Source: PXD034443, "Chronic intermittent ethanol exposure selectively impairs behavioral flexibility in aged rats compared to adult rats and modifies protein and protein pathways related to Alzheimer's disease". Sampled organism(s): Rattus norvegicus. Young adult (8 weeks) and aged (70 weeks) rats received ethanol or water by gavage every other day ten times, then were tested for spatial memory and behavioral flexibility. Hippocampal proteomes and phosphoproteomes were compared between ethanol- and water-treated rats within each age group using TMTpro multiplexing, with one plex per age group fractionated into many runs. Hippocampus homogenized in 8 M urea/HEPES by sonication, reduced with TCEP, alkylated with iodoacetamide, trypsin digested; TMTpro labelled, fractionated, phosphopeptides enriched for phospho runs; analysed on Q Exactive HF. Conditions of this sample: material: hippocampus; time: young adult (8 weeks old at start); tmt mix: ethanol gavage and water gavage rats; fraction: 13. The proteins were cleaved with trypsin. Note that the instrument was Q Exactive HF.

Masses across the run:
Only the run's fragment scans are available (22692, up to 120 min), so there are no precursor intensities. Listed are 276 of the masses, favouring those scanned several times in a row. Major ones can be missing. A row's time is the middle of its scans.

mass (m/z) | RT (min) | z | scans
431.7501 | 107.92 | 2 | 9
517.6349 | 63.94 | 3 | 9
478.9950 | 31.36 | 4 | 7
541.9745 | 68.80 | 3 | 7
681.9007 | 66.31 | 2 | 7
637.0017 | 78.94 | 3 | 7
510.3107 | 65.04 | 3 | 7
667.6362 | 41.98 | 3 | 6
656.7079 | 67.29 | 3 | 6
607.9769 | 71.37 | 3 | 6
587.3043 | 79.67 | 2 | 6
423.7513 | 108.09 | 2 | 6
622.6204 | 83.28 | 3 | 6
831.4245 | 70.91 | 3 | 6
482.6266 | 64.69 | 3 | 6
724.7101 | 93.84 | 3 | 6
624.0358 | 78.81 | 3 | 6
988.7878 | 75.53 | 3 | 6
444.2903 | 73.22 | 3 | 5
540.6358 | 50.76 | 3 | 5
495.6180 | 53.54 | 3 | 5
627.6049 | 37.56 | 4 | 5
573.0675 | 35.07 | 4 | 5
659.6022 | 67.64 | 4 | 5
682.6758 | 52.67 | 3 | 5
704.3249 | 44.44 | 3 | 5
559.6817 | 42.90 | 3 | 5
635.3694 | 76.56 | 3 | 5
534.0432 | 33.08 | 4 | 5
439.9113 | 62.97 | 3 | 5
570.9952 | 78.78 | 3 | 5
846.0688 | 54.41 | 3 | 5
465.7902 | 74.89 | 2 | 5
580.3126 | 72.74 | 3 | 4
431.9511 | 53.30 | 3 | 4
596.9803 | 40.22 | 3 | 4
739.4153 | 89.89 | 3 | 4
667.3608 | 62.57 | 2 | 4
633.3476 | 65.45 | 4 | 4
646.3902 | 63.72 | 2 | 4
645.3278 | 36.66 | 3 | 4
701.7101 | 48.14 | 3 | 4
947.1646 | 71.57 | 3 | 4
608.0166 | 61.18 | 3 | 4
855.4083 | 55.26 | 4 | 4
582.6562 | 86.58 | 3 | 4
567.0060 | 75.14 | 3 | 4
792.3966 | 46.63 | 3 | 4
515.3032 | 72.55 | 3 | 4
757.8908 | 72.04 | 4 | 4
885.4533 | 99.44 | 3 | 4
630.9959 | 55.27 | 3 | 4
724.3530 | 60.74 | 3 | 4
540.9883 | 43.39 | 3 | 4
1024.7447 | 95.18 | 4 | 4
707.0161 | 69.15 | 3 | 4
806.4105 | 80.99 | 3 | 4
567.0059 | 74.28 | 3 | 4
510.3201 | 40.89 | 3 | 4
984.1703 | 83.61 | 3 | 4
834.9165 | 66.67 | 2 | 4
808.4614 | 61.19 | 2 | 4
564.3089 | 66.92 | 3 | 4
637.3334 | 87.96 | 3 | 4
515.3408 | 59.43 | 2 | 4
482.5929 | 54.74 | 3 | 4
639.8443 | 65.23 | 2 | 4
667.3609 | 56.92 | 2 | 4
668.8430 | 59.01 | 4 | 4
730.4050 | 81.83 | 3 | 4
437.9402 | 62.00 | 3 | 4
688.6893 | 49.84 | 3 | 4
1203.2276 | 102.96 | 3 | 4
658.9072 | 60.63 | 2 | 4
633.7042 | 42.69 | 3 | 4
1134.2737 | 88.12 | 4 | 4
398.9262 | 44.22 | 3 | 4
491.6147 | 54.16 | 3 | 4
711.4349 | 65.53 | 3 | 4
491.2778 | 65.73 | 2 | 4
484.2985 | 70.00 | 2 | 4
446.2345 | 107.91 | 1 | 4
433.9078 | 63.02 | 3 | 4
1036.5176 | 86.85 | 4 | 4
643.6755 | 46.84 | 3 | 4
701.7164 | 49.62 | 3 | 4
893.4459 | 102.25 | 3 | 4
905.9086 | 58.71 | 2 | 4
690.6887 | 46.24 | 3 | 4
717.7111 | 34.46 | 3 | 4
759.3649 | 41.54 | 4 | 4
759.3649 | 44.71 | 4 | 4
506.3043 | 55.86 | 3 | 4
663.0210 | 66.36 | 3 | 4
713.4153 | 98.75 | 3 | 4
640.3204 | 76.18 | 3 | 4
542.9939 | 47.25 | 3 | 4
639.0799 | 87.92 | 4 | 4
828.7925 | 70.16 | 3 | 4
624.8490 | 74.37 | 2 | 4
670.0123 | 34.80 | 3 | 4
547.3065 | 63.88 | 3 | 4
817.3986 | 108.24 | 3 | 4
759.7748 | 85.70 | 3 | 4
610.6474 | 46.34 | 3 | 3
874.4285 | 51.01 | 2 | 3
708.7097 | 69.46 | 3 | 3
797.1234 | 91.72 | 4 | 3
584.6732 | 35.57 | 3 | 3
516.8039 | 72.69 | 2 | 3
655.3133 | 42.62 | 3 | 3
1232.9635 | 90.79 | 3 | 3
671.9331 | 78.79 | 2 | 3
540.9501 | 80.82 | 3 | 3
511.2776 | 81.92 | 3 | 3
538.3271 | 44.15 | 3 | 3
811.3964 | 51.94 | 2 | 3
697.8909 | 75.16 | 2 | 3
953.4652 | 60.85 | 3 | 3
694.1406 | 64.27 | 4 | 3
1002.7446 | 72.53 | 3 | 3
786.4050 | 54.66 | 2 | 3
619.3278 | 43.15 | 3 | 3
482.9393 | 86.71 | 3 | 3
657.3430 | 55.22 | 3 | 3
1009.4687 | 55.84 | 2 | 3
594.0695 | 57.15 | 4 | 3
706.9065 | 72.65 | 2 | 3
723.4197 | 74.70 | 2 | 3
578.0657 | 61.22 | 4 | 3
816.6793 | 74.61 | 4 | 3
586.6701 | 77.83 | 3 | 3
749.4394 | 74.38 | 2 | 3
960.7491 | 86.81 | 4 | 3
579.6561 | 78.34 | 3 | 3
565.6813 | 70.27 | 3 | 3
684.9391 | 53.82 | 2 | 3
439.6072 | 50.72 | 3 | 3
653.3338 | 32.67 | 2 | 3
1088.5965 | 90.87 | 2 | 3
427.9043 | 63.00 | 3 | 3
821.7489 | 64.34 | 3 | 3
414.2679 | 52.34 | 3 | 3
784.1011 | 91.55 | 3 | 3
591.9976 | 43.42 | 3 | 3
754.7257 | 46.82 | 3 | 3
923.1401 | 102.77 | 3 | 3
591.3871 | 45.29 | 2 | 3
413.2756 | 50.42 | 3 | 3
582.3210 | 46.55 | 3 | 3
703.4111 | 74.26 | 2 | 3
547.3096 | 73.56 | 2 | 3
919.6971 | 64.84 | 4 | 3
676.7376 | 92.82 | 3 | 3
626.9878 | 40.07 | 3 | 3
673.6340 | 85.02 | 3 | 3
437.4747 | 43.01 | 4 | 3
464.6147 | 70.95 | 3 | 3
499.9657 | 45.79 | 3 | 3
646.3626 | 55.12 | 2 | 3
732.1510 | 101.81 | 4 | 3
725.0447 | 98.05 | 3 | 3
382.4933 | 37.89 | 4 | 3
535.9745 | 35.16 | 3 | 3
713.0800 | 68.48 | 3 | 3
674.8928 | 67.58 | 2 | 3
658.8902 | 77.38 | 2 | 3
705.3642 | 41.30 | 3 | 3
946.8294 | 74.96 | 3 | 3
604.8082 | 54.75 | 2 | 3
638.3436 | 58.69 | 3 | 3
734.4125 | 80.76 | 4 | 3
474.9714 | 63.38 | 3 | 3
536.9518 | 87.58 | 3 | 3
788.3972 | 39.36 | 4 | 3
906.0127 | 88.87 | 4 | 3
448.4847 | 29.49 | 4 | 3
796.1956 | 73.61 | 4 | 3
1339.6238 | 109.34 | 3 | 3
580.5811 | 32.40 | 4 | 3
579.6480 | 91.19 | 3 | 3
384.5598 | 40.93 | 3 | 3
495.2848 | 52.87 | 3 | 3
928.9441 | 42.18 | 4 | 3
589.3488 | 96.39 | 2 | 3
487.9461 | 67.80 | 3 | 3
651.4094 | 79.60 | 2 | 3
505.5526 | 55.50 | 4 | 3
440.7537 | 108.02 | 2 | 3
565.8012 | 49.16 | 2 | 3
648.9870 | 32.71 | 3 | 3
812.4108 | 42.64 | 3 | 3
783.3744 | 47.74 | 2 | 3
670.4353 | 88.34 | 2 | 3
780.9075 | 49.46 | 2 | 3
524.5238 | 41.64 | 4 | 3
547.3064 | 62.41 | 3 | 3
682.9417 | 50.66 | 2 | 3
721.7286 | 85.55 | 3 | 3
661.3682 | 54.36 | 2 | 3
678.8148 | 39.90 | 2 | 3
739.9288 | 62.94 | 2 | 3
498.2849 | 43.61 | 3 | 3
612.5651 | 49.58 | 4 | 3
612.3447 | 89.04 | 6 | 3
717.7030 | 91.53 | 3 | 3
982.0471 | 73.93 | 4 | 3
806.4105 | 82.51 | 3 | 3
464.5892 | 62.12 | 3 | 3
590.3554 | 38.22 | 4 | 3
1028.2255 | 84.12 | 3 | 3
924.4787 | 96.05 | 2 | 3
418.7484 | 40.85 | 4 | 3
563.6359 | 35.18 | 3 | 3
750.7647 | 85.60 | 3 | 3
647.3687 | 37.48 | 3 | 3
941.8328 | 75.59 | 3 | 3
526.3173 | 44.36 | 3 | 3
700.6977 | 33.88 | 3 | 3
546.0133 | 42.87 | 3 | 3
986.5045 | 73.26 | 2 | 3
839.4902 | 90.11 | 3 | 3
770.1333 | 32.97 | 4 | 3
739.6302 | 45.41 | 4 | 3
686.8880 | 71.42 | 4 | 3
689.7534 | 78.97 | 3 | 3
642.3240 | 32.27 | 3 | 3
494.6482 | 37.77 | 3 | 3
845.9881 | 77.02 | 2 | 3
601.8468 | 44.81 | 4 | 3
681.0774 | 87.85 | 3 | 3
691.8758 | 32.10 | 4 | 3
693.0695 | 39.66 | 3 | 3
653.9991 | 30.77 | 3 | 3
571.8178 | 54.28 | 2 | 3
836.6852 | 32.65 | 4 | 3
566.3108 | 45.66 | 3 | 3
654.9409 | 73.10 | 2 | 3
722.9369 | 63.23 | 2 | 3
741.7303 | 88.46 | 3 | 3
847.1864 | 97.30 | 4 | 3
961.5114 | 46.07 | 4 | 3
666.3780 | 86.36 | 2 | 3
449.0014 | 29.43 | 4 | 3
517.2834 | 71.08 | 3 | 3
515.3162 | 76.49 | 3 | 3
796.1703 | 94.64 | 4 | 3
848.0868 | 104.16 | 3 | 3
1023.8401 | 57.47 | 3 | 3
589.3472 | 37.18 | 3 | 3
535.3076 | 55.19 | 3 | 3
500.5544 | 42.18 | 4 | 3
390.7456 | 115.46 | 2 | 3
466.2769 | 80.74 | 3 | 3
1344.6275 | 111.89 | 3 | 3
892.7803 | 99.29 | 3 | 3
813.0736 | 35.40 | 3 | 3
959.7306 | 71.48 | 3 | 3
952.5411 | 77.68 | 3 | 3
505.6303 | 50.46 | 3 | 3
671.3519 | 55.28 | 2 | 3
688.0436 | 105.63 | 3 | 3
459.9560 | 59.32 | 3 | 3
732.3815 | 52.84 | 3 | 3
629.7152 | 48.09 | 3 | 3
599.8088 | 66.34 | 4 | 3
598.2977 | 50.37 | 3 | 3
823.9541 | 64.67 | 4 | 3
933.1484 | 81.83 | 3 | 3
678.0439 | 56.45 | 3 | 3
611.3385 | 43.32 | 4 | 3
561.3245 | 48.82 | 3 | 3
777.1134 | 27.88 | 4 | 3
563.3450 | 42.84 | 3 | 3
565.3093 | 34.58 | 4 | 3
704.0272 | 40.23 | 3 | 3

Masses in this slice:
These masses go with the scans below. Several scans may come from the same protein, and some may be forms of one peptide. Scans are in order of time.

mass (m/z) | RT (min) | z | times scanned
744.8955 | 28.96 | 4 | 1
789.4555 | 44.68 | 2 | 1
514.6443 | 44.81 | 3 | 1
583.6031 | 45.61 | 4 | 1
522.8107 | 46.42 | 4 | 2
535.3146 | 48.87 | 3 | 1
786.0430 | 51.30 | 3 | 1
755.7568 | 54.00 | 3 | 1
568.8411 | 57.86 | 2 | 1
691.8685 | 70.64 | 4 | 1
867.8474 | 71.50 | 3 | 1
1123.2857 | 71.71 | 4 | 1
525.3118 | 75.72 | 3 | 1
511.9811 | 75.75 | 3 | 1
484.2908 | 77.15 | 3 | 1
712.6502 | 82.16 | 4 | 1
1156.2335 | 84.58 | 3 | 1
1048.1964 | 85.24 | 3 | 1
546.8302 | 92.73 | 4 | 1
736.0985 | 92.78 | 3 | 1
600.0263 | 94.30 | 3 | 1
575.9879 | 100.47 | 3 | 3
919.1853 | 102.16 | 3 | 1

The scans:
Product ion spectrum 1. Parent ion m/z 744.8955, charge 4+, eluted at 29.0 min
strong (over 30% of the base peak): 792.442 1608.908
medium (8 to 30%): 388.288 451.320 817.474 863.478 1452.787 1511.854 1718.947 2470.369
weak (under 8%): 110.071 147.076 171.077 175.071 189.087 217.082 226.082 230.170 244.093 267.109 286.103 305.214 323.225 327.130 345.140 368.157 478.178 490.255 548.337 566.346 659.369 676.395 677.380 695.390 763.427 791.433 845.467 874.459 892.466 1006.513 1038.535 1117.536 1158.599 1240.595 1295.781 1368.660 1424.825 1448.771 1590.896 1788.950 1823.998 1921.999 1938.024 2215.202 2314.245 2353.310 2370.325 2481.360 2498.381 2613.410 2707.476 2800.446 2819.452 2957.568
Proposed sequence: SSSTDQK[+304.2071]DSQPSEK[+304.2071]APEDK[+304.2071]
Est. probability: 99%
Lower-ranked matches: none
Source protein: Neurofilament heavy polypeptide (Nefh, P16884)
Explained peaks: 1608.908 -> y9 | 792.442 -> y4 | 817.474 -> int(PSEK[+304.2071]A) | 1718.947 -> y10-18 | 863.478 -> y5 | 451.320 -> y1 | 1511.854 -> y8 | 1823.998 -> y11 | 1295.781 -> y6 | 244.093 -> b3-18 | 305.214 -> whole tag | 566.346 -> y2 | 676.395 -> int(DQK[+304.2071]) | 763.427 -> int(QK[+304.2071]DS) | 1424.825 -> y7 | 1590.896 -> y9-18 | 548.337 -> y2-18 | 345.140 -> b4-18 | 147.076 -> a2 | 1368.660 -> b10 | 175.071 -> b2 | 1038.535 -> b7 | 1240.595 -> b9 | 2353.310 -> y13-18 | 1921.999 -> y12-17 | 677.380 -> y3-18 | 695.390 -> y3 | 171.077 -> int(ST-18) | 478.178 -> b5 | 845.467 -> y5-18 | 2481.360 -> y14-18 | 217.082 -> int(TD) | 189.087 -> int(ST)

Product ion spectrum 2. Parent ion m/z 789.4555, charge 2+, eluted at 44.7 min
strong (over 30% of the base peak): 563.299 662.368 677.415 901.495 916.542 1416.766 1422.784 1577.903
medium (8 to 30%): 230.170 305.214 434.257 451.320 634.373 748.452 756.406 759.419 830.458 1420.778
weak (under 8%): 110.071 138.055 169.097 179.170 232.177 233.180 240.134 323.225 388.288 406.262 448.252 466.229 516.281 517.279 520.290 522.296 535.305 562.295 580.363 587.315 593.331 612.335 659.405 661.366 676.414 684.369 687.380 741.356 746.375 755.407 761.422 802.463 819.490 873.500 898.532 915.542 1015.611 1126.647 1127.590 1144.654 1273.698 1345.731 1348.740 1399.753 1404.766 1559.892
Proposed sequence: [+304.2071]-EEVPAAPEK[+304.2071]
Est. probability: 99%
Lower-ranked matches: none
Source protein: Neurofilament heavy polypeptide (Nefh, P16884)
Explained peaks: 1577.903 -> precursor | 916.542 -> y6 | 677.415 -> y3 | 662.368 -> b3 | 563.299 -> b2 | 901.495 -> b6 | 748.452 -> y4 | 830.458 -> b5 | 634.373 -> a3 | 451.320 -> y1 | 434.257 -> b1 | 759.419 -> b4 | 305.214 -> whole tag | 535.305 -> a2 | 1015.611 -> y7 | 819.490 -> y5 | 873.500 -> a6 | 802.463 -> y5-17 | 1144.654 -> y8 | 1127.590 -> b8 | 406.262 -> a1 | 240.134 -> int(PAA) | 580.363 -> y2 | 898.532 -> y6-18 | 169.097 -> int(PA) | 659.405 -> y3-18 | 466.229 -> int(PAAPE) | 1126.647 -> y8-18

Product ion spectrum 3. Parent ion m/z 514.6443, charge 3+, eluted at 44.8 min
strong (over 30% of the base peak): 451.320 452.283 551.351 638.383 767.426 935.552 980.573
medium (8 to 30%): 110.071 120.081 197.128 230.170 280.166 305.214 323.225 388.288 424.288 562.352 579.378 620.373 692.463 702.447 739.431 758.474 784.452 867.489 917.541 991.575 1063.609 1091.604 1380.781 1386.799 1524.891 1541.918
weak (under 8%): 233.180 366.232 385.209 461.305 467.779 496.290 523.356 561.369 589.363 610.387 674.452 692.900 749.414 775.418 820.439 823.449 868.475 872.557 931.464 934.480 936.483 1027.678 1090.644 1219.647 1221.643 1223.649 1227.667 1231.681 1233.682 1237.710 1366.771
Proposed sequence: [+304.2071]-FVSENLPK[+304.2071]
Est. probability: 95%
Lower-ranked matches: none
Source protein: Protocadherin 9 (Pcdh9, A0A8I5ZK96)
Explained peaks: 451.320 -> y1 | 452.283 -> b1 | 551.351 -> b2 | 638.383 -> b3 | 767.426 -> b4 | 1541.918 -> precursor | 305.214 -> whole tag | 620.373 -> b3-18 | 1091.604 -> b7 | 739.431 -> a4 | 991.575 -> y6 | 1063.609 -> a7 | 120.081 -> F immonium | 758.474 -> y4-17 | 424.288 -> a1 | 749.414 -> b4-18 | 496.290 -> y6^2 | 523.356 -> a2 | 1090.644 -> y7 | 610.387 -> a3

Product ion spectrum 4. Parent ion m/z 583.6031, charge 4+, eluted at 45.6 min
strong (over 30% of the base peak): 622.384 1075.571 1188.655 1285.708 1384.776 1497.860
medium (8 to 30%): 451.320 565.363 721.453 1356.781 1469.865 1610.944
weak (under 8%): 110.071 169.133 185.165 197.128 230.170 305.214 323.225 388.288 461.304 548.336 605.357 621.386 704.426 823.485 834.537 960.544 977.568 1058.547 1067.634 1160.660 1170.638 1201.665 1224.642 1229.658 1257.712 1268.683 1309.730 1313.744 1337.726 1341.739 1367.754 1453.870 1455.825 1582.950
Proposed sequence: [+304.2071]-AGRPHHDLPVILVGNK[+304.2071]
Est. probability: 99%
Lower-ranked matches: none
Source protein: GTP-binding protein REM 2 (Rem2, Q9WTY2)
Explained peaks: 1384.776 -> b10 | 1188.655 -> b8 | 1497.860 -> b11 | 622.384 -> y3 | 1285.708 -> b9 | 1075.571 -> b7 | 1356.781 -> a10 | 1469.865 -> a11 | 565.363 -> y2 | 721.453 -> y4 | 1610.944 -> b12 | 451.320 -> y1 | 605.357 -> y3-17 | 305.214 -> whole tag | 1160.660 -> a8 | 169.133 -> int(PV-28) | 1170.638 -> b8-18 | 834.537 -> y5 | 960.544 -> b6 | 704.426 -> y4-17 | 110.071 -> H immonium | 1257.712 -> a9 | 1582.950 -> a12 | 197.128 -> int(PV) | 1367.754 -> b10-17 | 548.336 -> y2-17 | 823.485 -> b5 | 1058.547 -> b7-17 | 1268.683 -> b9-17

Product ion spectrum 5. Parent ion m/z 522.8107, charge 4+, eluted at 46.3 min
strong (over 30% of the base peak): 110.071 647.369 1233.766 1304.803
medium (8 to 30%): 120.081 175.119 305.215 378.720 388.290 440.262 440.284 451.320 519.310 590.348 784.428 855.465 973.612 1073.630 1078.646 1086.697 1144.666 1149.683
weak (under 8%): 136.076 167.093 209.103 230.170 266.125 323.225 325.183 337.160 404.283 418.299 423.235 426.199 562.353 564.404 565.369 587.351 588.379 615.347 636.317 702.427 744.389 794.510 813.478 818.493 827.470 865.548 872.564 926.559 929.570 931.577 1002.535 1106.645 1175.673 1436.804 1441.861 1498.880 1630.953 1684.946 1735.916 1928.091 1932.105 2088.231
Proposed sequence: [+304.2071]-VDAGHAFLTK[+304.2071]PPAR
Est. probability: 99%
Lower-ranked matches: none
Source protein: Nuclear receptor co-repressor 2 (Ncor2, A0A0G2JU91)
Explained peaks: 110.071 -> H immonium | 647.369 -> b4 | 1304.803 -> y9 | 1233.766 -> y8 | 784.428 -> b5 | 519.310 -> b2 | 440.262 -> y4 | 855.465 -> b6 | 1086.697 -> y7 | 120.081 -> F immonium | 973.612 -> y6 | 590.348 -> b3 | 305.215 -> whole tag | 175.119 -> y1 | 1684.946 -> y13 | 1441.861 -> y10 | 423.235 -> y4-17 | 2088.231 -> precursor | 1002.535 -> b7 | 404.283 -> b1 | 872.564 -> y5 | 266.125 -> int(AGH) | 209.103 -> int(HA) | 1498.880 -> y11 | 794.510 -> int(FLTK[+304.2071]) | 337.160 -> int(AGHA) | 827.470 -> a6 | 562.353 -> a3 | 1630.953 -> b10-18

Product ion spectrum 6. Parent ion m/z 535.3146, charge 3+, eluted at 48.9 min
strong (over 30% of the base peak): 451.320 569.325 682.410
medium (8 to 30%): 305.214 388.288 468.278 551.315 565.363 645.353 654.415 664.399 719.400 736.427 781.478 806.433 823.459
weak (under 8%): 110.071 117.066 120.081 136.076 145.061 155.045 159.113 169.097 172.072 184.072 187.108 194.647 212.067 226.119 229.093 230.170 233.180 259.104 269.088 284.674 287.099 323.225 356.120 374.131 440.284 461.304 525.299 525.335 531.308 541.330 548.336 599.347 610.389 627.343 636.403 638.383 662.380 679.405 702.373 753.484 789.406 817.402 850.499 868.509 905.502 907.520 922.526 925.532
Proposed sequence: [+304.2071]-YTIVSGNNK[+304.2071]
Est. probability: 99%
Lower-ranked matches: none
Source protein: Protocadherin 9 (Pcdh9, A0A8I5ZK96)
Explained peaks: 682.410 -> b3 | 569.325 -> b2 | 451.320 -> y1 | 551.315 -> b2-18 | 468.278 -> b1 | 305.214 -> whole tag | 781.478 -> b4 | 565.363 -> y2 | 664.399 -> b3-18 | 654.415 -> a3 | 806.433 -> y5-17 | 823.459 -> y5 | 736.427 -> y4 | 719.400 -> y4-17 | 679.405 -> y3 | 662.380 -> y3-17 | 541.330 -> a2 | 868.509 -> b5 | 548.336 -> y2-17 | 145.061 -> int(SG) | 440.284 -> a1 | 172.072 -> int(GN) | 259.104 -> int(SGN) | 753.484 -> a4 | 187.108 -> int(VS) | 117.066 -> int(SG-28) | 925.532 -> b6 | 907.520 -> b6-18 | 850.499 -> b5-18 | 159.113 -> int(VS-28) | 905.502 -> y6-17 | 169.097 -> int(VS-18) | 922.526 -> y6 | 136.076 -> Y immonium | 229.093 -> int(NN)

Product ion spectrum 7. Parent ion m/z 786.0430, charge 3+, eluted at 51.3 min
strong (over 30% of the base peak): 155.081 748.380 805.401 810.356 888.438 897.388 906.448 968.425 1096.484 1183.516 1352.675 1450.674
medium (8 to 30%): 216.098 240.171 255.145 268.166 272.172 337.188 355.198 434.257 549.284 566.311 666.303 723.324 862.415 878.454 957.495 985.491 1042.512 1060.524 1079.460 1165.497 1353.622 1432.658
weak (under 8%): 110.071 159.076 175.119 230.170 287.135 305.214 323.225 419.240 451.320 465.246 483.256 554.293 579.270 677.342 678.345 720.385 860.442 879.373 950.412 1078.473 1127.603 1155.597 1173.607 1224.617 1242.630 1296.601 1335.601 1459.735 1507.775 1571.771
Proposed sequence: [+304.2071]-EDQAGTPGLSQASSGSC[+57.0215]FPR
Est. probability: 99%
Lower-ranked matches: none
Source protein: Splicing factor, arginine/serine-rich 14 (Predicted) (Sugp2, A6KA71)
Explained peaks: 906.448 -> b6 | 897.388 -> y8 | 968.425 -> y9 | 1183.516 -> y11 | 1450.674 -> y14 | 805.401 -> b5 | 748.380 -> b4 | 1096.484 -> y10 | 810.356 -> y7 | 155.081 -> int(PG) | 888.438 -> b6-18 | 723.324 -> y6 | 878.454 -> a6 | 549.284 -> b2 | 1060.524 -> b8 | 1042.512 -> b8-18 | 1353.622 -> y13 | 272.172 -> y2 | 268.166 -> int(PGL) | 1432.658 -> y14-18 | 1165.497 -> y11-18 | 255.145 -> y2-17 | 434.257 -> b1 | 1079.460 -> y10-17 | 355.198 -> int(PGLS) | 666.303 -> y5 | 216.098 -> int(SQ) | 985.491 -> b7-18 | 483.256 -> int(PGLSQ) | 1296.601 -> y12 | 1173.607 -> b9 | 677.342 -> b3 | 720.385 -> a4 | 419.240 -> y3 | 1242.630 -> b10-18 | 950.412 -> y9-18 | 175.119 -> y1 | 879.373 -> y8-18 | 1155.597 -> b9-18 | 579.270 -> y4 | 1078.473 -> y10-18 | 1459.735 -> b12 | 287.135 -> int(SQA) | 554.293 -> int(PGLSQA) | 1335.601 -> y13-18 | 159.076 -> int(GT) | 305.214 -> whole tag

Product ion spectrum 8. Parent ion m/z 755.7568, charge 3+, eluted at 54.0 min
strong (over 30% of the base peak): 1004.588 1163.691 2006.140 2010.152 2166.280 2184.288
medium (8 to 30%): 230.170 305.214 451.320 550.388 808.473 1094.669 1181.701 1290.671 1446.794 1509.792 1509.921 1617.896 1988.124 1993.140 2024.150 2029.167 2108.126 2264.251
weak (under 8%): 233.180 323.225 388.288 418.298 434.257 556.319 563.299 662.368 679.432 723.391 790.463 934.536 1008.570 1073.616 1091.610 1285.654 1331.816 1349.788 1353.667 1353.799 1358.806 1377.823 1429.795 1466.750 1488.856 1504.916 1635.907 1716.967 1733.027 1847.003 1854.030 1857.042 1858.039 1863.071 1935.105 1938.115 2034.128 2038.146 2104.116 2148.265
Proposed sequence: [+304.2071]-EEVK[+304.2071]S[+79.9663]PVEEVK[+304.2071]
Est. probability: 95%
Lower-ranked matches: none
Source protein: Neurofilament heavy polypeptide (Nefh, P16884)
Explained peaks: 1163.691 -> b5-98 | 1004.588 -> y6 | 451.320 -> y1 | 808.473 -> y4 | 1094.669 -> b4 | 1617.896 -> b9-98 | 305.214 -> whole tag | 550.388 -> y2 | 563.299 -> b2 | 1716.967 -> b10-98 | 679.432 -> y3 | 1073.616 -> y7-98 | 662.368 -> b3 | 1488.856 -> b8-98 | 434.257 -> b1 | 790.463 -> y4-18

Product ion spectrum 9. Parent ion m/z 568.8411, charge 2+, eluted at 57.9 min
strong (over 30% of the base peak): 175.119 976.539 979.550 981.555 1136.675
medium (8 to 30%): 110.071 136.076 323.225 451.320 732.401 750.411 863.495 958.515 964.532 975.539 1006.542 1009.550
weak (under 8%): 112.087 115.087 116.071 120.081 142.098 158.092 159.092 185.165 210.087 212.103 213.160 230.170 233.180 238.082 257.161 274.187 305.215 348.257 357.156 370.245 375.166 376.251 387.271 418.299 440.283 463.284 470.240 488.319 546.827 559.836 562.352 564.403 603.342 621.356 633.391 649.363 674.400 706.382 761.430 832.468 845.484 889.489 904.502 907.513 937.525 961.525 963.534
Proposed sequence: [+304.2071]-ASWTLVR
Est. probability: 99%
Lower-ranked matches: none
Source protein: BCAS3 microtubule associated cell migration factor (Bcas3, A0A8I6GK77)
Explained peaks: 1136.675 -> precursor | 175.119 -> y1 | 750.411 -> b4 | 863.495 -> b5 | 732.401 -> b4-18 | 649.363 -> b3 | 257.161 -> y2-17 | 376.251 -> b1 | 305.215 -> whole tag | 463.284 -> b2 | 761.430 -> y6 | 348.257 -> a1 | 845.484 -> b5-18 | 158.092 -> y1-17 | 674.400 -> y5 | 274.187 -> y2 | 159.092 -> W immonium | 112.087 -> R-17 immonium | 370.245 -> y3-17 | 488.319 -> y4 | 559.836 -> precursor-18^2 | 387.271 -> y3

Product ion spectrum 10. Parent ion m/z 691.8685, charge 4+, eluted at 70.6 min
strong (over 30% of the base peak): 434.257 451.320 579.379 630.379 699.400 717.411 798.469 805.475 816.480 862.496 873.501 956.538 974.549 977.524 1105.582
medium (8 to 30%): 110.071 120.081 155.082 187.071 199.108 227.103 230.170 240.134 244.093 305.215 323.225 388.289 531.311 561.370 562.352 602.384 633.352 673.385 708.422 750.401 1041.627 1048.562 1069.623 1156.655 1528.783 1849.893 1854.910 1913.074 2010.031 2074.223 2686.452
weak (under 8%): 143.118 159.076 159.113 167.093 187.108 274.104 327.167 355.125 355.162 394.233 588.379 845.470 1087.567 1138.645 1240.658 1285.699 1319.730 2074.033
Proposed sequence: [+304.2071]-EPVSVGTLSEGEGLGADGPEQK[+304.2071]
Est. probability: 99%
Lower-ranked matches: none
Source protein: Splicing factor, arginine/serine-rich 14 (Predicted) (Sugp2, A6KA71)
Explained peaks: 451.320 -> y1 | 717.411 -> b4 | 699.400 -> b4-18 | 630.379 -> b3 | 434.257 -> b1 | 862.496 -> y5 | 805.475 -> y4 | 579.379 -> y2 | 816.480 -> b5 | 956.538 -> b7-18 | 873.501 -> b6 | 798.469 -> b5-18 | 974.549 -> b7 | 977.524 -> y6 | 1105.582 -> y8 | 562.352 -> y2-17 | 708.422 -> y3 | 1069.623 -> b8-18 | 531.311 -> b2 | 244.093 -> int(GEG) | 227.103 -> int(PE) | 602.384 -> a3 | 1048.562 -> y7 | 305.215 -> whole tag | 187.071 -> int(EG) | 1156.655 -> b9-18 | 1528.783 -> b13-18 | 199.108 -> int(PE-28) | 155.082 -> int(GP) | 561.370 -> y2-18 | 394.233 -> y4-18^2 | 159.076 -> int(GT) | 187.108 -> int(VS) | 159.113 -> int(VS-28) | 1087.567 -> y8-18 | 845.470 -> y5-17 | 274.104 -> int(SEG) | 355.162 -> int(PEQ) | 1285.699 -> b10-18

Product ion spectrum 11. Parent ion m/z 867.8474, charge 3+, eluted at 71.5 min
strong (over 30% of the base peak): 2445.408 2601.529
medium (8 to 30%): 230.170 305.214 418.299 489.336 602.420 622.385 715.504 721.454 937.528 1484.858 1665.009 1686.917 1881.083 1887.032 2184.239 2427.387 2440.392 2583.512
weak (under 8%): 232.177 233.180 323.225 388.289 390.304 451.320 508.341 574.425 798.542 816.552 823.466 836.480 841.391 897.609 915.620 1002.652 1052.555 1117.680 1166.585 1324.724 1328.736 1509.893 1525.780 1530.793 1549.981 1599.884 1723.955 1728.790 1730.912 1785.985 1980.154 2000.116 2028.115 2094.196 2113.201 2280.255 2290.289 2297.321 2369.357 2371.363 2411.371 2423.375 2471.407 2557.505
Proposed sequence: [+304.2071]-IALITVSDK[+304.2071]DTDVNGK[+304.2071]
Est. probability: 99%
Lower-ranked matches: none
Source protein: Protocadherin 9 (Pcdh9, A0A8I5ZK96)
Explained peaks: 2601.529 -> precursor | 418.299 -> b1 | 602.420 -> b3 | 715.504 -> b4 | 1881.083 -> b12 | 489.336 -> b2 | 1484.858 -> y8 | 721.454 -> y4 | 1887.032 -> y12 | 1665.009 -> b10 | 2184.239 -> y15 | 937.528 -> y6 | 622.385 -> y3 | 305.214 -> whole tag | 1686.917 -> y10 | 816.552 -> b5 | 508.341 -> y2 | 390.304 -> a1 | 2000.116 -> y13 | 1117.680 -> b8 | 1052.555 -> y7 | 2113.201 -> y14 | 897.609 -> b6-18 | 2094.196 -> b14 | 451.320 -> y1 | 1785.985 -> y11 | 836.480 -> y5 | 798.542 -> b5-18 | 1980.154 -> b13 | 915.620 -> b6 | 1599.884 -> y9 | 1549.981 -> b9 | 574.425 -> a3 | 1002.652 -> b7

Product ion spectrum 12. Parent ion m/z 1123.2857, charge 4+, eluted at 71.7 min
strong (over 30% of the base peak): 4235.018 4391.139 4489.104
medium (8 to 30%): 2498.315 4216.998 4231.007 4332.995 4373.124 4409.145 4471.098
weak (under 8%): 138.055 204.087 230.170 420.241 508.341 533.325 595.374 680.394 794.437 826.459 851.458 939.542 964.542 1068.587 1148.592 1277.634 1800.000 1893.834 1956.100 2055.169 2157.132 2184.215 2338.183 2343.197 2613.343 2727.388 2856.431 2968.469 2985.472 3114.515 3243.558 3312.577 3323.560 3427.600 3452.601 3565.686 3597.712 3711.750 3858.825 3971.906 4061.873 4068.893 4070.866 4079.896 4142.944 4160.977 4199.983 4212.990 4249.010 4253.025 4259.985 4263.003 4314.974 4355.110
Proposed sequence: [+304.2071]-DLFNGLDS[+79.9663]EEEENDGEEEVRPSK[+304.2071]DEIGSSSGK[+304.2071]
Est. probability: 85%
Lower-ranked matches: none
Source protein: LysM and putative peptidoglycan-binding domain-containing protein 1 (Lysmd1, Q5HZA4)
Explained peaks: 420.241 -> b1 | 2055.169 -> y14 | 1068.587 -> y8 | 964.542 -> b6 | 1800.000 -> y12 | 851.458 -> b5 | 826.459 -> y6 | 794.437 -> b4 | 680.394 -> b3 | 2184.215 -> y15 | 533.325 -> b2 | 1277.634 -> b9-98 | 1893.834 -> b14-98 | 508.341 -> y2 | 939.542 -> y7 | 4070.866 -> y31 | 1148.592 -> b8-98 | 2968.469 -> y22-18 | 1956.100 -> y13 | 595.374 -> y3

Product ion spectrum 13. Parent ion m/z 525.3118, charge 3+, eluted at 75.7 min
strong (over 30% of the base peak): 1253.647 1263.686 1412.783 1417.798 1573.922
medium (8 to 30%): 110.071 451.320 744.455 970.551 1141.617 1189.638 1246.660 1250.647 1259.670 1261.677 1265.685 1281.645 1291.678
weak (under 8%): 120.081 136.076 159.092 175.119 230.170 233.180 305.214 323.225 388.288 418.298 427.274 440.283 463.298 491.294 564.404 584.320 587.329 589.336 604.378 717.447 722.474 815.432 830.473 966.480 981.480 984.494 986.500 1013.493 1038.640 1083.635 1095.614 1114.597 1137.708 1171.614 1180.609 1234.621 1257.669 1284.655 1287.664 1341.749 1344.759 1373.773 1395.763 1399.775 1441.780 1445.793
Proposed sequence: [+304.2071]-WLPEGTLK[+304.2071], carrying a sodium ion in place of a proton (+21.982 Da) at an undetermined site
Est. probability: 40%
Lower-ranked matches: none
Source protein: Long-chain-fatty-acid--CoA ligase 6 (Acsl6, P33124), if the peptide is right
Explained peaks: 1573.922 -> precursor | 970.551 -> y6 | 451.320 -> y1 | 305.214 -> whole tag | 491.294 -> b1 | 604.378 -> b2 | 1083.635 -> y7 | 463.298 -> a1 | 722.474 -> y4 | 159.092 -> W immonium | 564.404 -> y2

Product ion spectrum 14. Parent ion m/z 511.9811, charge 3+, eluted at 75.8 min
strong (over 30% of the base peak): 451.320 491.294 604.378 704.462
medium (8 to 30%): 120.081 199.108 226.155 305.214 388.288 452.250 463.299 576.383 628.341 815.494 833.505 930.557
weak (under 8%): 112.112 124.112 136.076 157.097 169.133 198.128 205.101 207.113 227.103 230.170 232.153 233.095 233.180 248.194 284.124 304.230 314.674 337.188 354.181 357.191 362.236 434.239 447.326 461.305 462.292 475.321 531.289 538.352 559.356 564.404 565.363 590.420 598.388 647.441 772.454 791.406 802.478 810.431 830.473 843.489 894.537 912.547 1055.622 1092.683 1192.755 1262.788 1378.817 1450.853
Proposed sequence: [+304.2071]-WLPEGT[-18.0106]LK[+304.2071]
Est. probability: 90%
Lower-ranked matches: none
Source protein: Long-chain-fatty-acid--CoA ligase 6 (Acsl6, P33124)
Explained peaks: 491.294 -> b1 | 604.378 -> b2 | 451.320 -> y1 | 704.462 -> y4 | 463.299 -> a1 | 930.557 -> y6 | 305.214 -> whole tag | 833.505 -> y5 | 576.383 -> a2 | 199.108 -> int(PE-28) | 815.494 -> y5-18 | 227.103 -> int(PE) | 830.473 -> b4 | 564.404 -> y2 | 912.547 -> y6-18 | 647.441 -> y3 | 802.478 -> a4 | 284.124 -> int(PEG)

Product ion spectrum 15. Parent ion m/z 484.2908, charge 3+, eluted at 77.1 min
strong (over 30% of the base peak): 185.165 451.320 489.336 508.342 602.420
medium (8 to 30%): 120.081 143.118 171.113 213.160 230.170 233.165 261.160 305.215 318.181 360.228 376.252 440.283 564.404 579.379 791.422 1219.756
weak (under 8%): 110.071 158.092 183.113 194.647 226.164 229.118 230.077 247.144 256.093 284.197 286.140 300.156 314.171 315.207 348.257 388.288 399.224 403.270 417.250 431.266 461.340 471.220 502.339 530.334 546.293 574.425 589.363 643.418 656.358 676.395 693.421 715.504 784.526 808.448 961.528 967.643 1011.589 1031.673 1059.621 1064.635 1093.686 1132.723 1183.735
Proposed sequence: LVFLGLDNAGK[+304.2071]
Est. probability: 99%
Lower-ranked matches: none
Source protein: small monomeric GTPase (Sar1a, A0A8I5ZTV6)
Explained peaks: 508.342 -> y2 | 451.320 -> y1 | 185.165 -> a2 | 120.081 -> F immonium | 213.160 -> b2 | 579.379 -> y3 | 360.228 -> b3 | 318.181 -> int(FLG) | 233.165 -> int(FL-28) | 305.215 -> whole tag | 143.118 -> int(LG-28) | 261.160 -> int(FL) | 791.422 -> y5-17 | 171.113 -> int(LG) | 530.334 -> b5 | 808.448 -> y5 | 230.077 -> int(DN) | 693.421 -> y4 | 431.266 -> int(FLGL) | 399.224 -> int(LGLD) | 961.528 -> y7-17 | 676.395 -> y4-17 | 226.164 -> y1^2 | 502.339 -> a5 | 286.140 -> int(GLD) | 417.250 -> int(VFLG) | 284.197 -> int(LGL) | 247.144 -> int(VF) | 229.118 -> int(LD) | 643.418 -> b6

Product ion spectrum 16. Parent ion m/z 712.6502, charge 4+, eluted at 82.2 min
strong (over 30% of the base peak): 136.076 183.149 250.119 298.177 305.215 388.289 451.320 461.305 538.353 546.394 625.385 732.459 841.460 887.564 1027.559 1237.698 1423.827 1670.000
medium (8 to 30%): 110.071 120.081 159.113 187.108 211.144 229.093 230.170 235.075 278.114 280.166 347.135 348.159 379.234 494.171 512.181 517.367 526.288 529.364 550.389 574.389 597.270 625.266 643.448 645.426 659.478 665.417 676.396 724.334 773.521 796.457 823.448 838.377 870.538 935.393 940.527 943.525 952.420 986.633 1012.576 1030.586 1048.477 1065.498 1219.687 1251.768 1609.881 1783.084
Proposed sequence: NYSM[+15.9949]IVNNLLK[+304.2071]PISVESSSK[+304.2071]
Est. probability: 99%
Lower-ranked matches: none
Source protein: Calcyclin-binding protein (Cacybp, Q6AYK6)
Explained peaks: 451.320 -> y1 | 538.353 -> y2 | 841.460 -> y5 | 305.215 -> whole tag | 1237.698 -> y9 | 183.149 -> int(PI-28) | 625.385 -> y3 | 546.394 -> int(LK[+304.2071]) | 250.119 -> a2 | 1670.000 -> y10 | 1027.559 -> y7 | 136.076 -> Y immonium | 298.177 -> int(PIS) | 280.166 -> int(PIS-18) | 952.420 -> b8 | 278.114 -> b2 | 211.144 -> int(PI) | 625.266 -> b5 | 494.171 -> b4-18 | 512.181 -> b4 | 724.334 -> b6 | 1783.084 -> y11 | 773.521 -> int(NLLK[+304.2071]) | 235.075 -> int(SM[+15.9949]) | 659.478 -> int(LLK[+304.2071]) | 159.113 -> int(SV-28) | 940.527 -> y6 | 935.393 -> b8-17 | 526.288 -> int(PISVE) | 348.159 -> int(SM[+15.9949]I) | 823.448 -> y5-18 | 1065.498 -> b9 | 347.135 -> b3-18 | 597.270 -> a5 | 187.108 -> int(SV) | 1219.687 -> y9-18 | 643.448 -> int(LK[+304.2071]P) | 229.093 -> int(NN) | 838.377 -> b7 | 1048.477 -> b9-17

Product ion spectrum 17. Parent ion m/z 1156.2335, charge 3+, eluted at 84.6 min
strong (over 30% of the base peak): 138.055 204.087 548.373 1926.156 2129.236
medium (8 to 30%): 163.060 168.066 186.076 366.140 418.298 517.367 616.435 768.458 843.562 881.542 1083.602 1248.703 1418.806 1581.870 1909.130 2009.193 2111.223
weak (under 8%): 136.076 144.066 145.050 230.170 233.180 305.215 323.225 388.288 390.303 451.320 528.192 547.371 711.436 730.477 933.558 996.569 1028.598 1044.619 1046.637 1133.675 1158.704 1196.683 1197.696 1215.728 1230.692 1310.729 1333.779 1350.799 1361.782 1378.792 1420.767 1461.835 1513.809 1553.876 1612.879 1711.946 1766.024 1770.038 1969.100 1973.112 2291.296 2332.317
Proposed sequence: [+304.2071]-LVVN[+1540.5285]ISDLGYPK[+304.2071]
Est. probability: 90%
Lower-ranked matches: none
Source protein: Protocadherin 9 (Pcdh9, A0A8I5ZK96)
Explained peaks: 2129.236 -> Y1 | 548.373 -> y2 | 204.087 -> HexNAc oxonium | 138.055 -> HexNAc fragment oxonium | 1926.156 -> Y0 | 168.066 -> HexNAc-2H2O oxonium | 768.458 -> y4 | 186.076 -> HexNAc-H2O oxonium | 517.367 -> b2 | 418.298 -> b1 | 616.435 -> b3 | 881.542 -> y5 | 1083.602 -> y7 | 843.562 -> b5 | 366.140 -> HexHexNAc oxonium | 711.436 -> y3 | 730.477 -> b4 | 1378.792 -> b10 | 451.320 -> y1 | 1215.728 -> b9 | 996.569 -> y6 | 144.066 -> HexNAc fragment oxonium | 2332.317 -> Y2 | 136.076 -> Y immonium | 305.215 -> whole tag | 1158.704 -> b8 | 1350.799 -> a10 | 1310.729 -> y9 | 1028.598 -> b7-17 | 390.303 -> a1 | 1196.683 -> y8 | 528.192 -> Hex2HexNAc oxonium

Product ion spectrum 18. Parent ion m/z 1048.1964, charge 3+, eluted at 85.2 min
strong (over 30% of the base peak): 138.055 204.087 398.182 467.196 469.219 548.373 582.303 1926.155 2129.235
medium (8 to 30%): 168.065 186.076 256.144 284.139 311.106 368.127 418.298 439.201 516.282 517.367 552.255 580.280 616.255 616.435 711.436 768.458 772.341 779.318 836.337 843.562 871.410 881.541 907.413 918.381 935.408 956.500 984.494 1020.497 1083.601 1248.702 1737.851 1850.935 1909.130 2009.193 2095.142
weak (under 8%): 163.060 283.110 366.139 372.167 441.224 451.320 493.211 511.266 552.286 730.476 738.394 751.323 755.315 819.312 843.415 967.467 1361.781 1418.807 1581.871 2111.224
Proposed sequence: [+304.2071]-LVVN[+1216.4229]ISDLGYPK[+304.2071]
Est. probability: 90%
Lower-ranked matches: none
Source protein: Protocadherin 9 (Pcdh9, A0A8I5ZK96)
Explained peaks: 2129.235 -> Y1 | 548.373 -> y2 | 204.087 -> HexNAc oxonium | 138.055 -> HexNAc fragment oxonium | 1926.155 -> Y0 | 168.065 -> HexNAc-2H2O oxonium | 768.458 -> y4 | 186.076 -> HexNAc-H2O oxonium | 517.367 -> b2 | 616.435 -> b3 | 418.298 -> b1 | 843.562 -> b5 | 1083.601 -> y7 | 881.541 -> y5 | 711.436 -> y3 | 730.476 -> b4 | 366.139 -> HexHexNAc oxonium | 451.320 -> y1

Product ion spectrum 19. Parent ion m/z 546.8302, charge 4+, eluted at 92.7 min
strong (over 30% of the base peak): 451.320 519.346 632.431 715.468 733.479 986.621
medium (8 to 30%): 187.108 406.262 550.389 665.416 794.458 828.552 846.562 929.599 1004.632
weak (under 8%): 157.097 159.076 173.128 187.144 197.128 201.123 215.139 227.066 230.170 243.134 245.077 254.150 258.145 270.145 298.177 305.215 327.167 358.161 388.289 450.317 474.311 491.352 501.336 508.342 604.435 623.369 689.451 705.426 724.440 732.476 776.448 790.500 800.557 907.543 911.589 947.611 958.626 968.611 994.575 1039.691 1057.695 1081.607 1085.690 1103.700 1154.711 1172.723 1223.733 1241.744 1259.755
Proposed sequence: [+304.2071]-TILTLTGVSSLEDVK[+304.2071]
Est. probability: 99%
Lower-ranked matches: none
Source protein: Glycerol-3-phosphate phosphatase (Pgp, D3ZDK7)
Explained peaks: 451.320 -> y1 | 733.479 -> b4 | 715.468 -> b4-18 | 632.431 -> b3 | 519.346 -> b2 | 986.621 -> b7-18 | 665.416 -> y3 | 550.389 -> y2 | 794.458 -> y4 | 828.552 -> b5-18 | 406.262 -> b1 | 846.562 -> b5 | 929.599 -> b6-18 | 1004.632 -> b7 | 187.108 -> int(VS) | 1085.690 -> b8-18 | 215.139 -> int(LT) | 947.611 -> b6 | 776.448 -> y4-18 | 305.215 -> whole tag | 173.128 -> int(SL-28) | 187.144 -> int(LT-28) | 197.128 -> int(LT-18) | 1103.700 -> b8 | 1081.607 -> y7 | 907.543 -> y5 | 358.161 -> int(LED) | 227.066 -> int(ED-18) | 245.077 -> int(ED) | 501.336 -> b2-18 | 1172.723 -> b9-18 | 994.575 -> y6 | 201.123 -> int(SL) | 491.352 -> a2 | 243.134 -> int(LE) | 157.097 -> int(GV) | 1259.755 -> b10-18 | 604.435 -> a3 | 258.145 -> int(TGV) | 159.076 -> int(TG)

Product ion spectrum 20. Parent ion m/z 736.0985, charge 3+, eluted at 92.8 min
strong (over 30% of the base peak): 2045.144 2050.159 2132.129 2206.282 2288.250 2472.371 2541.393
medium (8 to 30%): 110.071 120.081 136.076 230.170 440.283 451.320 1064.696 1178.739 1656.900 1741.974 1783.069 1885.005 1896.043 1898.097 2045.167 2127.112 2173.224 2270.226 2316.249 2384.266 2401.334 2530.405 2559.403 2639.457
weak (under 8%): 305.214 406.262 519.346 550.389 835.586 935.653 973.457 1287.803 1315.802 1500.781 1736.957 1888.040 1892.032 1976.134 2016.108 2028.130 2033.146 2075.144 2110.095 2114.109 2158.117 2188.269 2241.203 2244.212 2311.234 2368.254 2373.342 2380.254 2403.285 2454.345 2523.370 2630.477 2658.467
Proposed sequence: no reliable match

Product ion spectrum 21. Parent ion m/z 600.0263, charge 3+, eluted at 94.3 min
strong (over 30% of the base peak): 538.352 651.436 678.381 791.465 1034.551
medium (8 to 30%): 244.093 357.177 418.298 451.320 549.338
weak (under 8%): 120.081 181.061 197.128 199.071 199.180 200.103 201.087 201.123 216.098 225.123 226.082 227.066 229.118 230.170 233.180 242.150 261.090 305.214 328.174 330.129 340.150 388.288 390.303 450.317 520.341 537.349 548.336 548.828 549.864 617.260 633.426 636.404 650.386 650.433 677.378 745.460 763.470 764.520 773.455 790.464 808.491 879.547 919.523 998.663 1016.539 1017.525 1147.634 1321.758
Proposed sequence: [+304.2071]-IMELQDILSK[+304.2071]
Est. probability: 99%
Lower-ranked matches: none
Source protein: Protein kinase C-binding protein NELL2 (Nell2, Q62918)
Explained peaks: 678.381 -> b3 | 1034.551 -> b6 | 538.352 -> y2 | 791.465 -> b4 | 651.436 -> y3 | 451.320 -> y1 | 549.338 -> b2 | 418.298 -> b1 | 244.093 -> int(QD) | 357.177 -> int(LQD) | 919.523 -> b5 | 201.123 -> int(LS) | 879.547 -> y5 | 305.214 -> whole tag | 650.386 -> a3 | 764.520 -> y4 | 242.150 -> int(LQ) | 763.470 -> a4 | 390.303 -> a1 | 633.426 -> y3-18 | 1017.525 -> b6-17 | 1147.634 -> b7 | 520.341 -> y2-18 | 773.455 -> b4-18 | 229.118 -> int(DI) | 1016.539 -> b6-18 | 261.090 -> int(ME) | 216.098 -> int(QD-28)

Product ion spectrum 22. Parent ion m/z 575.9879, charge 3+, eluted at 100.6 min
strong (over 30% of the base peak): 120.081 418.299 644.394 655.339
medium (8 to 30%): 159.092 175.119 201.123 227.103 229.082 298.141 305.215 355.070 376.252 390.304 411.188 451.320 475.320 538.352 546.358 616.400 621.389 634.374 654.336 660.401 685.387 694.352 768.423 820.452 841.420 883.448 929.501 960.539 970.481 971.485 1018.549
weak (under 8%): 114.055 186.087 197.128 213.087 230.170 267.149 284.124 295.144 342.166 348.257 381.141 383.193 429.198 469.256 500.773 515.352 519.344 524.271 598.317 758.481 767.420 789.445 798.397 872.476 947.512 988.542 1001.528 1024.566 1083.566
Proposed sequence: [+304.2071]-LPELSDLGQFFR
Est. probability: 99%
Lower-ranked matches: none
Source protein: Long-chain-fatty-acid--CoA ligase 6 (Acsl6, P33124)
Explained peaks: 120.081 -> F immonium | 644.394 -> b3 | 418.299 -> b1 | 654.336 -> y5 | 305.215 -> whole tag | 175.119 -> y1 | 390.304 -> a1 | 616.400 -> a3 | 469.256 -> y3 | 767.420 -> y6 | 515.352 -> b2

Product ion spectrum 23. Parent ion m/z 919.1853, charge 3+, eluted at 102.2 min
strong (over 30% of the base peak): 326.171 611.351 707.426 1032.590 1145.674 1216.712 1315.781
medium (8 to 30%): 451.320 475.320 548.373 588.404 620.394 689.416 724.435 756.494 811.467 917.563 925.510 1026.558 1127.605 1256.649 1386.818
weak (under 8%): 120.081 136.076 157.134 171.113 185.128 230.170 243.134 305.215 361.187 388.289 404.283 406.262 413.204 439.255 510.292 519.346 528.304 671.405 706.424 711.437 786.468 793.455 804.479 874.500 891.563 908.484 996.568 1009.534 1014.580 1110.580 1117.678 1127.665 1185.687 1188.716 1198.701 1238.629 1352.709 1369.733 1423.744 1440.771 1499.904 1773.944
Proposed sequence: [+304.2071]-TLTSPLDLAVALETTNSLC[+57.0215]K[+304.2071]
Est. probability: 99%
Lower-ranked matches: none
Source protein: Splicing factor, arginine/serine-rich 14 (Predicted) (Sugp2, A6KA71)
Explained peaks: 1032.590 -> b7 | 1216.712 -> b9 | 1145.674 -> b8 | 707.426 -> b4 | 611.351 -> y2 | 1315.781 -> b10 | 326.171 -> int(PLD) | 451.320 -> y1 | 811.467 -> y4 | 1386.818 -> b11 | 925.510 -> y5 | 724.435 -> y3 | 620.394 -> b3 | 1127.605 -> y7 | 1026.558 -> y6 | 689.416 -> b4-18 | 1256.649 -> y8 | 917.563 -> b6 | 519.346 -> b2 | 1238.629 -> y8-18 | 1369.733 -> y9 | 1014.580 -> b7-18 | 413.204 -> int(SPLD) | 1440.771 -> y10 | 908.484 -> y5-17 | 1127.665 -> b8-18 | 1198.701 -> b9-18 | 305.215 -> whole tag | 1110.580 -> y7-17 | 1009.534 -> y6-17 | 786.468 -> b5-18 | 804.479 -> b5 | 185.128 -> int(LA) | 439.255 -> int(PLDL) | 1188.716 -> a9 | 157.134 -> int(LA-28) | 1499.904 -> b12 | 406.262 -> b1 | 1352.709 -> y9-17 | 171.113 -> int(AV) | 1423.744 -> y10-17 | 510.292 -> int(PLDLA) | 243.134 -> int(LE) | 706.424 -> y3-18 | 1117.678 -> a8 | 793.455 -> y4-18

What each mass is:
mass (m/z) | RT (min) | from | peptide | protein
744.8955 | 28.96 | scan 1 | SSSTDQK[+304.2071]DSQPSEK[+304.2071]APEDK[+304.2071] | Nefh
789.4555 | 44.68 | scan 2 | [+304.2071]-EEVPAAPEK[+304.2071] | Nefh
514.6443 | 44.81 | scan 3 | [+304.2071]-FVSENLPK[+304.2071] | Pcdh9
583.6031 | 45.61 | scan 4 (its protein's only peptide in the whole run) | [+304.2071]-AGRPHHDLPVILVGNK[+304.2071] | Rem2 (rests on one peptide)
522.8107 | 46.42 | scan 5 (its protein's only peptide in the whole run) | [+304.2071]-VDAGHAFLTK[+304.2071]PPAR | Ncor2 (rests on one peptide)
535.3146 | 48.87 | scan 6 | [+304.2071]-YTIVSGNNK[+304.2071] | Pcdh9
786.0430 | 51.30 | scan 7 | [+304.2071]-EDQAGTPGLSQASSGSC[+57.0215]FPR | Sugp2
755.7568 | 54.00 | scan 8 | [+304.2071]-EEVK[+304.2071]S[+79.9663]PVEEVK[+304.2071] | Nefh
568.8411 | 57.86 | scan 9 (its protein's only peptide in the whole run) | [+304.2071]-ASWTLVR | Bcas3 (rests on one peptide)
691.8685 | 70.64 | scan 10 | [+304.2071]-EPVSVGTLSEGEGLGADGPEQK[+304.2071] | Sugp2
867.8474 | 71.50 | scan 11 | [+304.2071]-IALITVSDK[+304.2071]DTDVNGK[+304.2071] | Pcdh9
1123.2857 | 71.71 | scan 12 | [+304.2071]-DLFNGLDS[+79.9663]EEEENDGEEEVRPSK[+304.2071]DEIGSSSGK[+304.2071] | Lysmd1
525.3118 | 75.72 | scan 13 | [+304.2071]-WLPEGTLK[+304.2071] with a sodium ion in place of a proton (+21.982 Da); the site is not settled (only a guess) | Acsl6, if the peptide is right
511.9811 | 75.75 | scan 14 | [+304.2071]-WLPEGT[-18.0106]LK[+304.2071] | Acsl6
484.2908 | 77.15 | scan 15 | LVFLGLDNAGK[+304.2071] | Sar1a
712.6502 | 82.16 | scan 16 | NYSM[+15.9949]IVNNLLK[+304.2071]PISVESSSK[+304.2071] | Cacybp
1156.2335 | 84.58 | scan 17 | [+304.2071]-LVVN[+1540.5285]ISDLGYPK[+304.2071] | Pcdh9
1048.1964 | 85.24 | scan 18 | [+304.2071]-LVVN[+1216.4229]ISDLGYPK[+304.2071] | Pcdh9
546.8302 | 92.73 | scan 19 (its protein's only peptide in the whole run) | [+304.2071]-TILTLTGVSSLEDVK[+304.2071] | Pgp (rests on one peptide)
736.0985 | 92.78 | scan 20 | unknown | -
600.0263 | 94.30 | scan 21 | [+304.2071]-IMELQDILSK[+304.2071] | Nell2
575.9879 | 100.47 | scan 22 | [+304.2071]-LPELSDLGQFFR | Acsl6
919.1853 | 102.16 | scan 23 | [+304.2071]-TLTSPLDLAVALETTNSLC[+57.0215]K[+304.2071] | Sugp2

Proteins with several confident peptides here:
- Scans 1, 2 and 8: 3 peptides of Neurofilament heavy polypeptide (Nefh, P16884). These scans cover residues 876-886, 994-1002 and 1048-1066 of its 1072 residues.
- Scans 3, 6, 11, 17 and 18: 4 peptides of Protocadherin 9 (Pcdh9, A0A8I5ZK96). These scans cover residues 383-398, 580-587, 715-723 and 751-762 of its 1237 residues.
- Scans 7, 10 and 23: 3 peptides of Splicing factor, arginine/serine-rich 14 (Predicted) (Sugp2, A6KA71). These scans cover residues 448-467, 917-936 and 1025-1046 of its 1068 residues.
- Scans 14 and 22: 2 peptides of Long-chain-fatty-acid--CoA ligase 6 (Acsl6, P33124). These scans cover residues 12-23 and 544-551 of its 697 residues. Scan 13 may belong here too.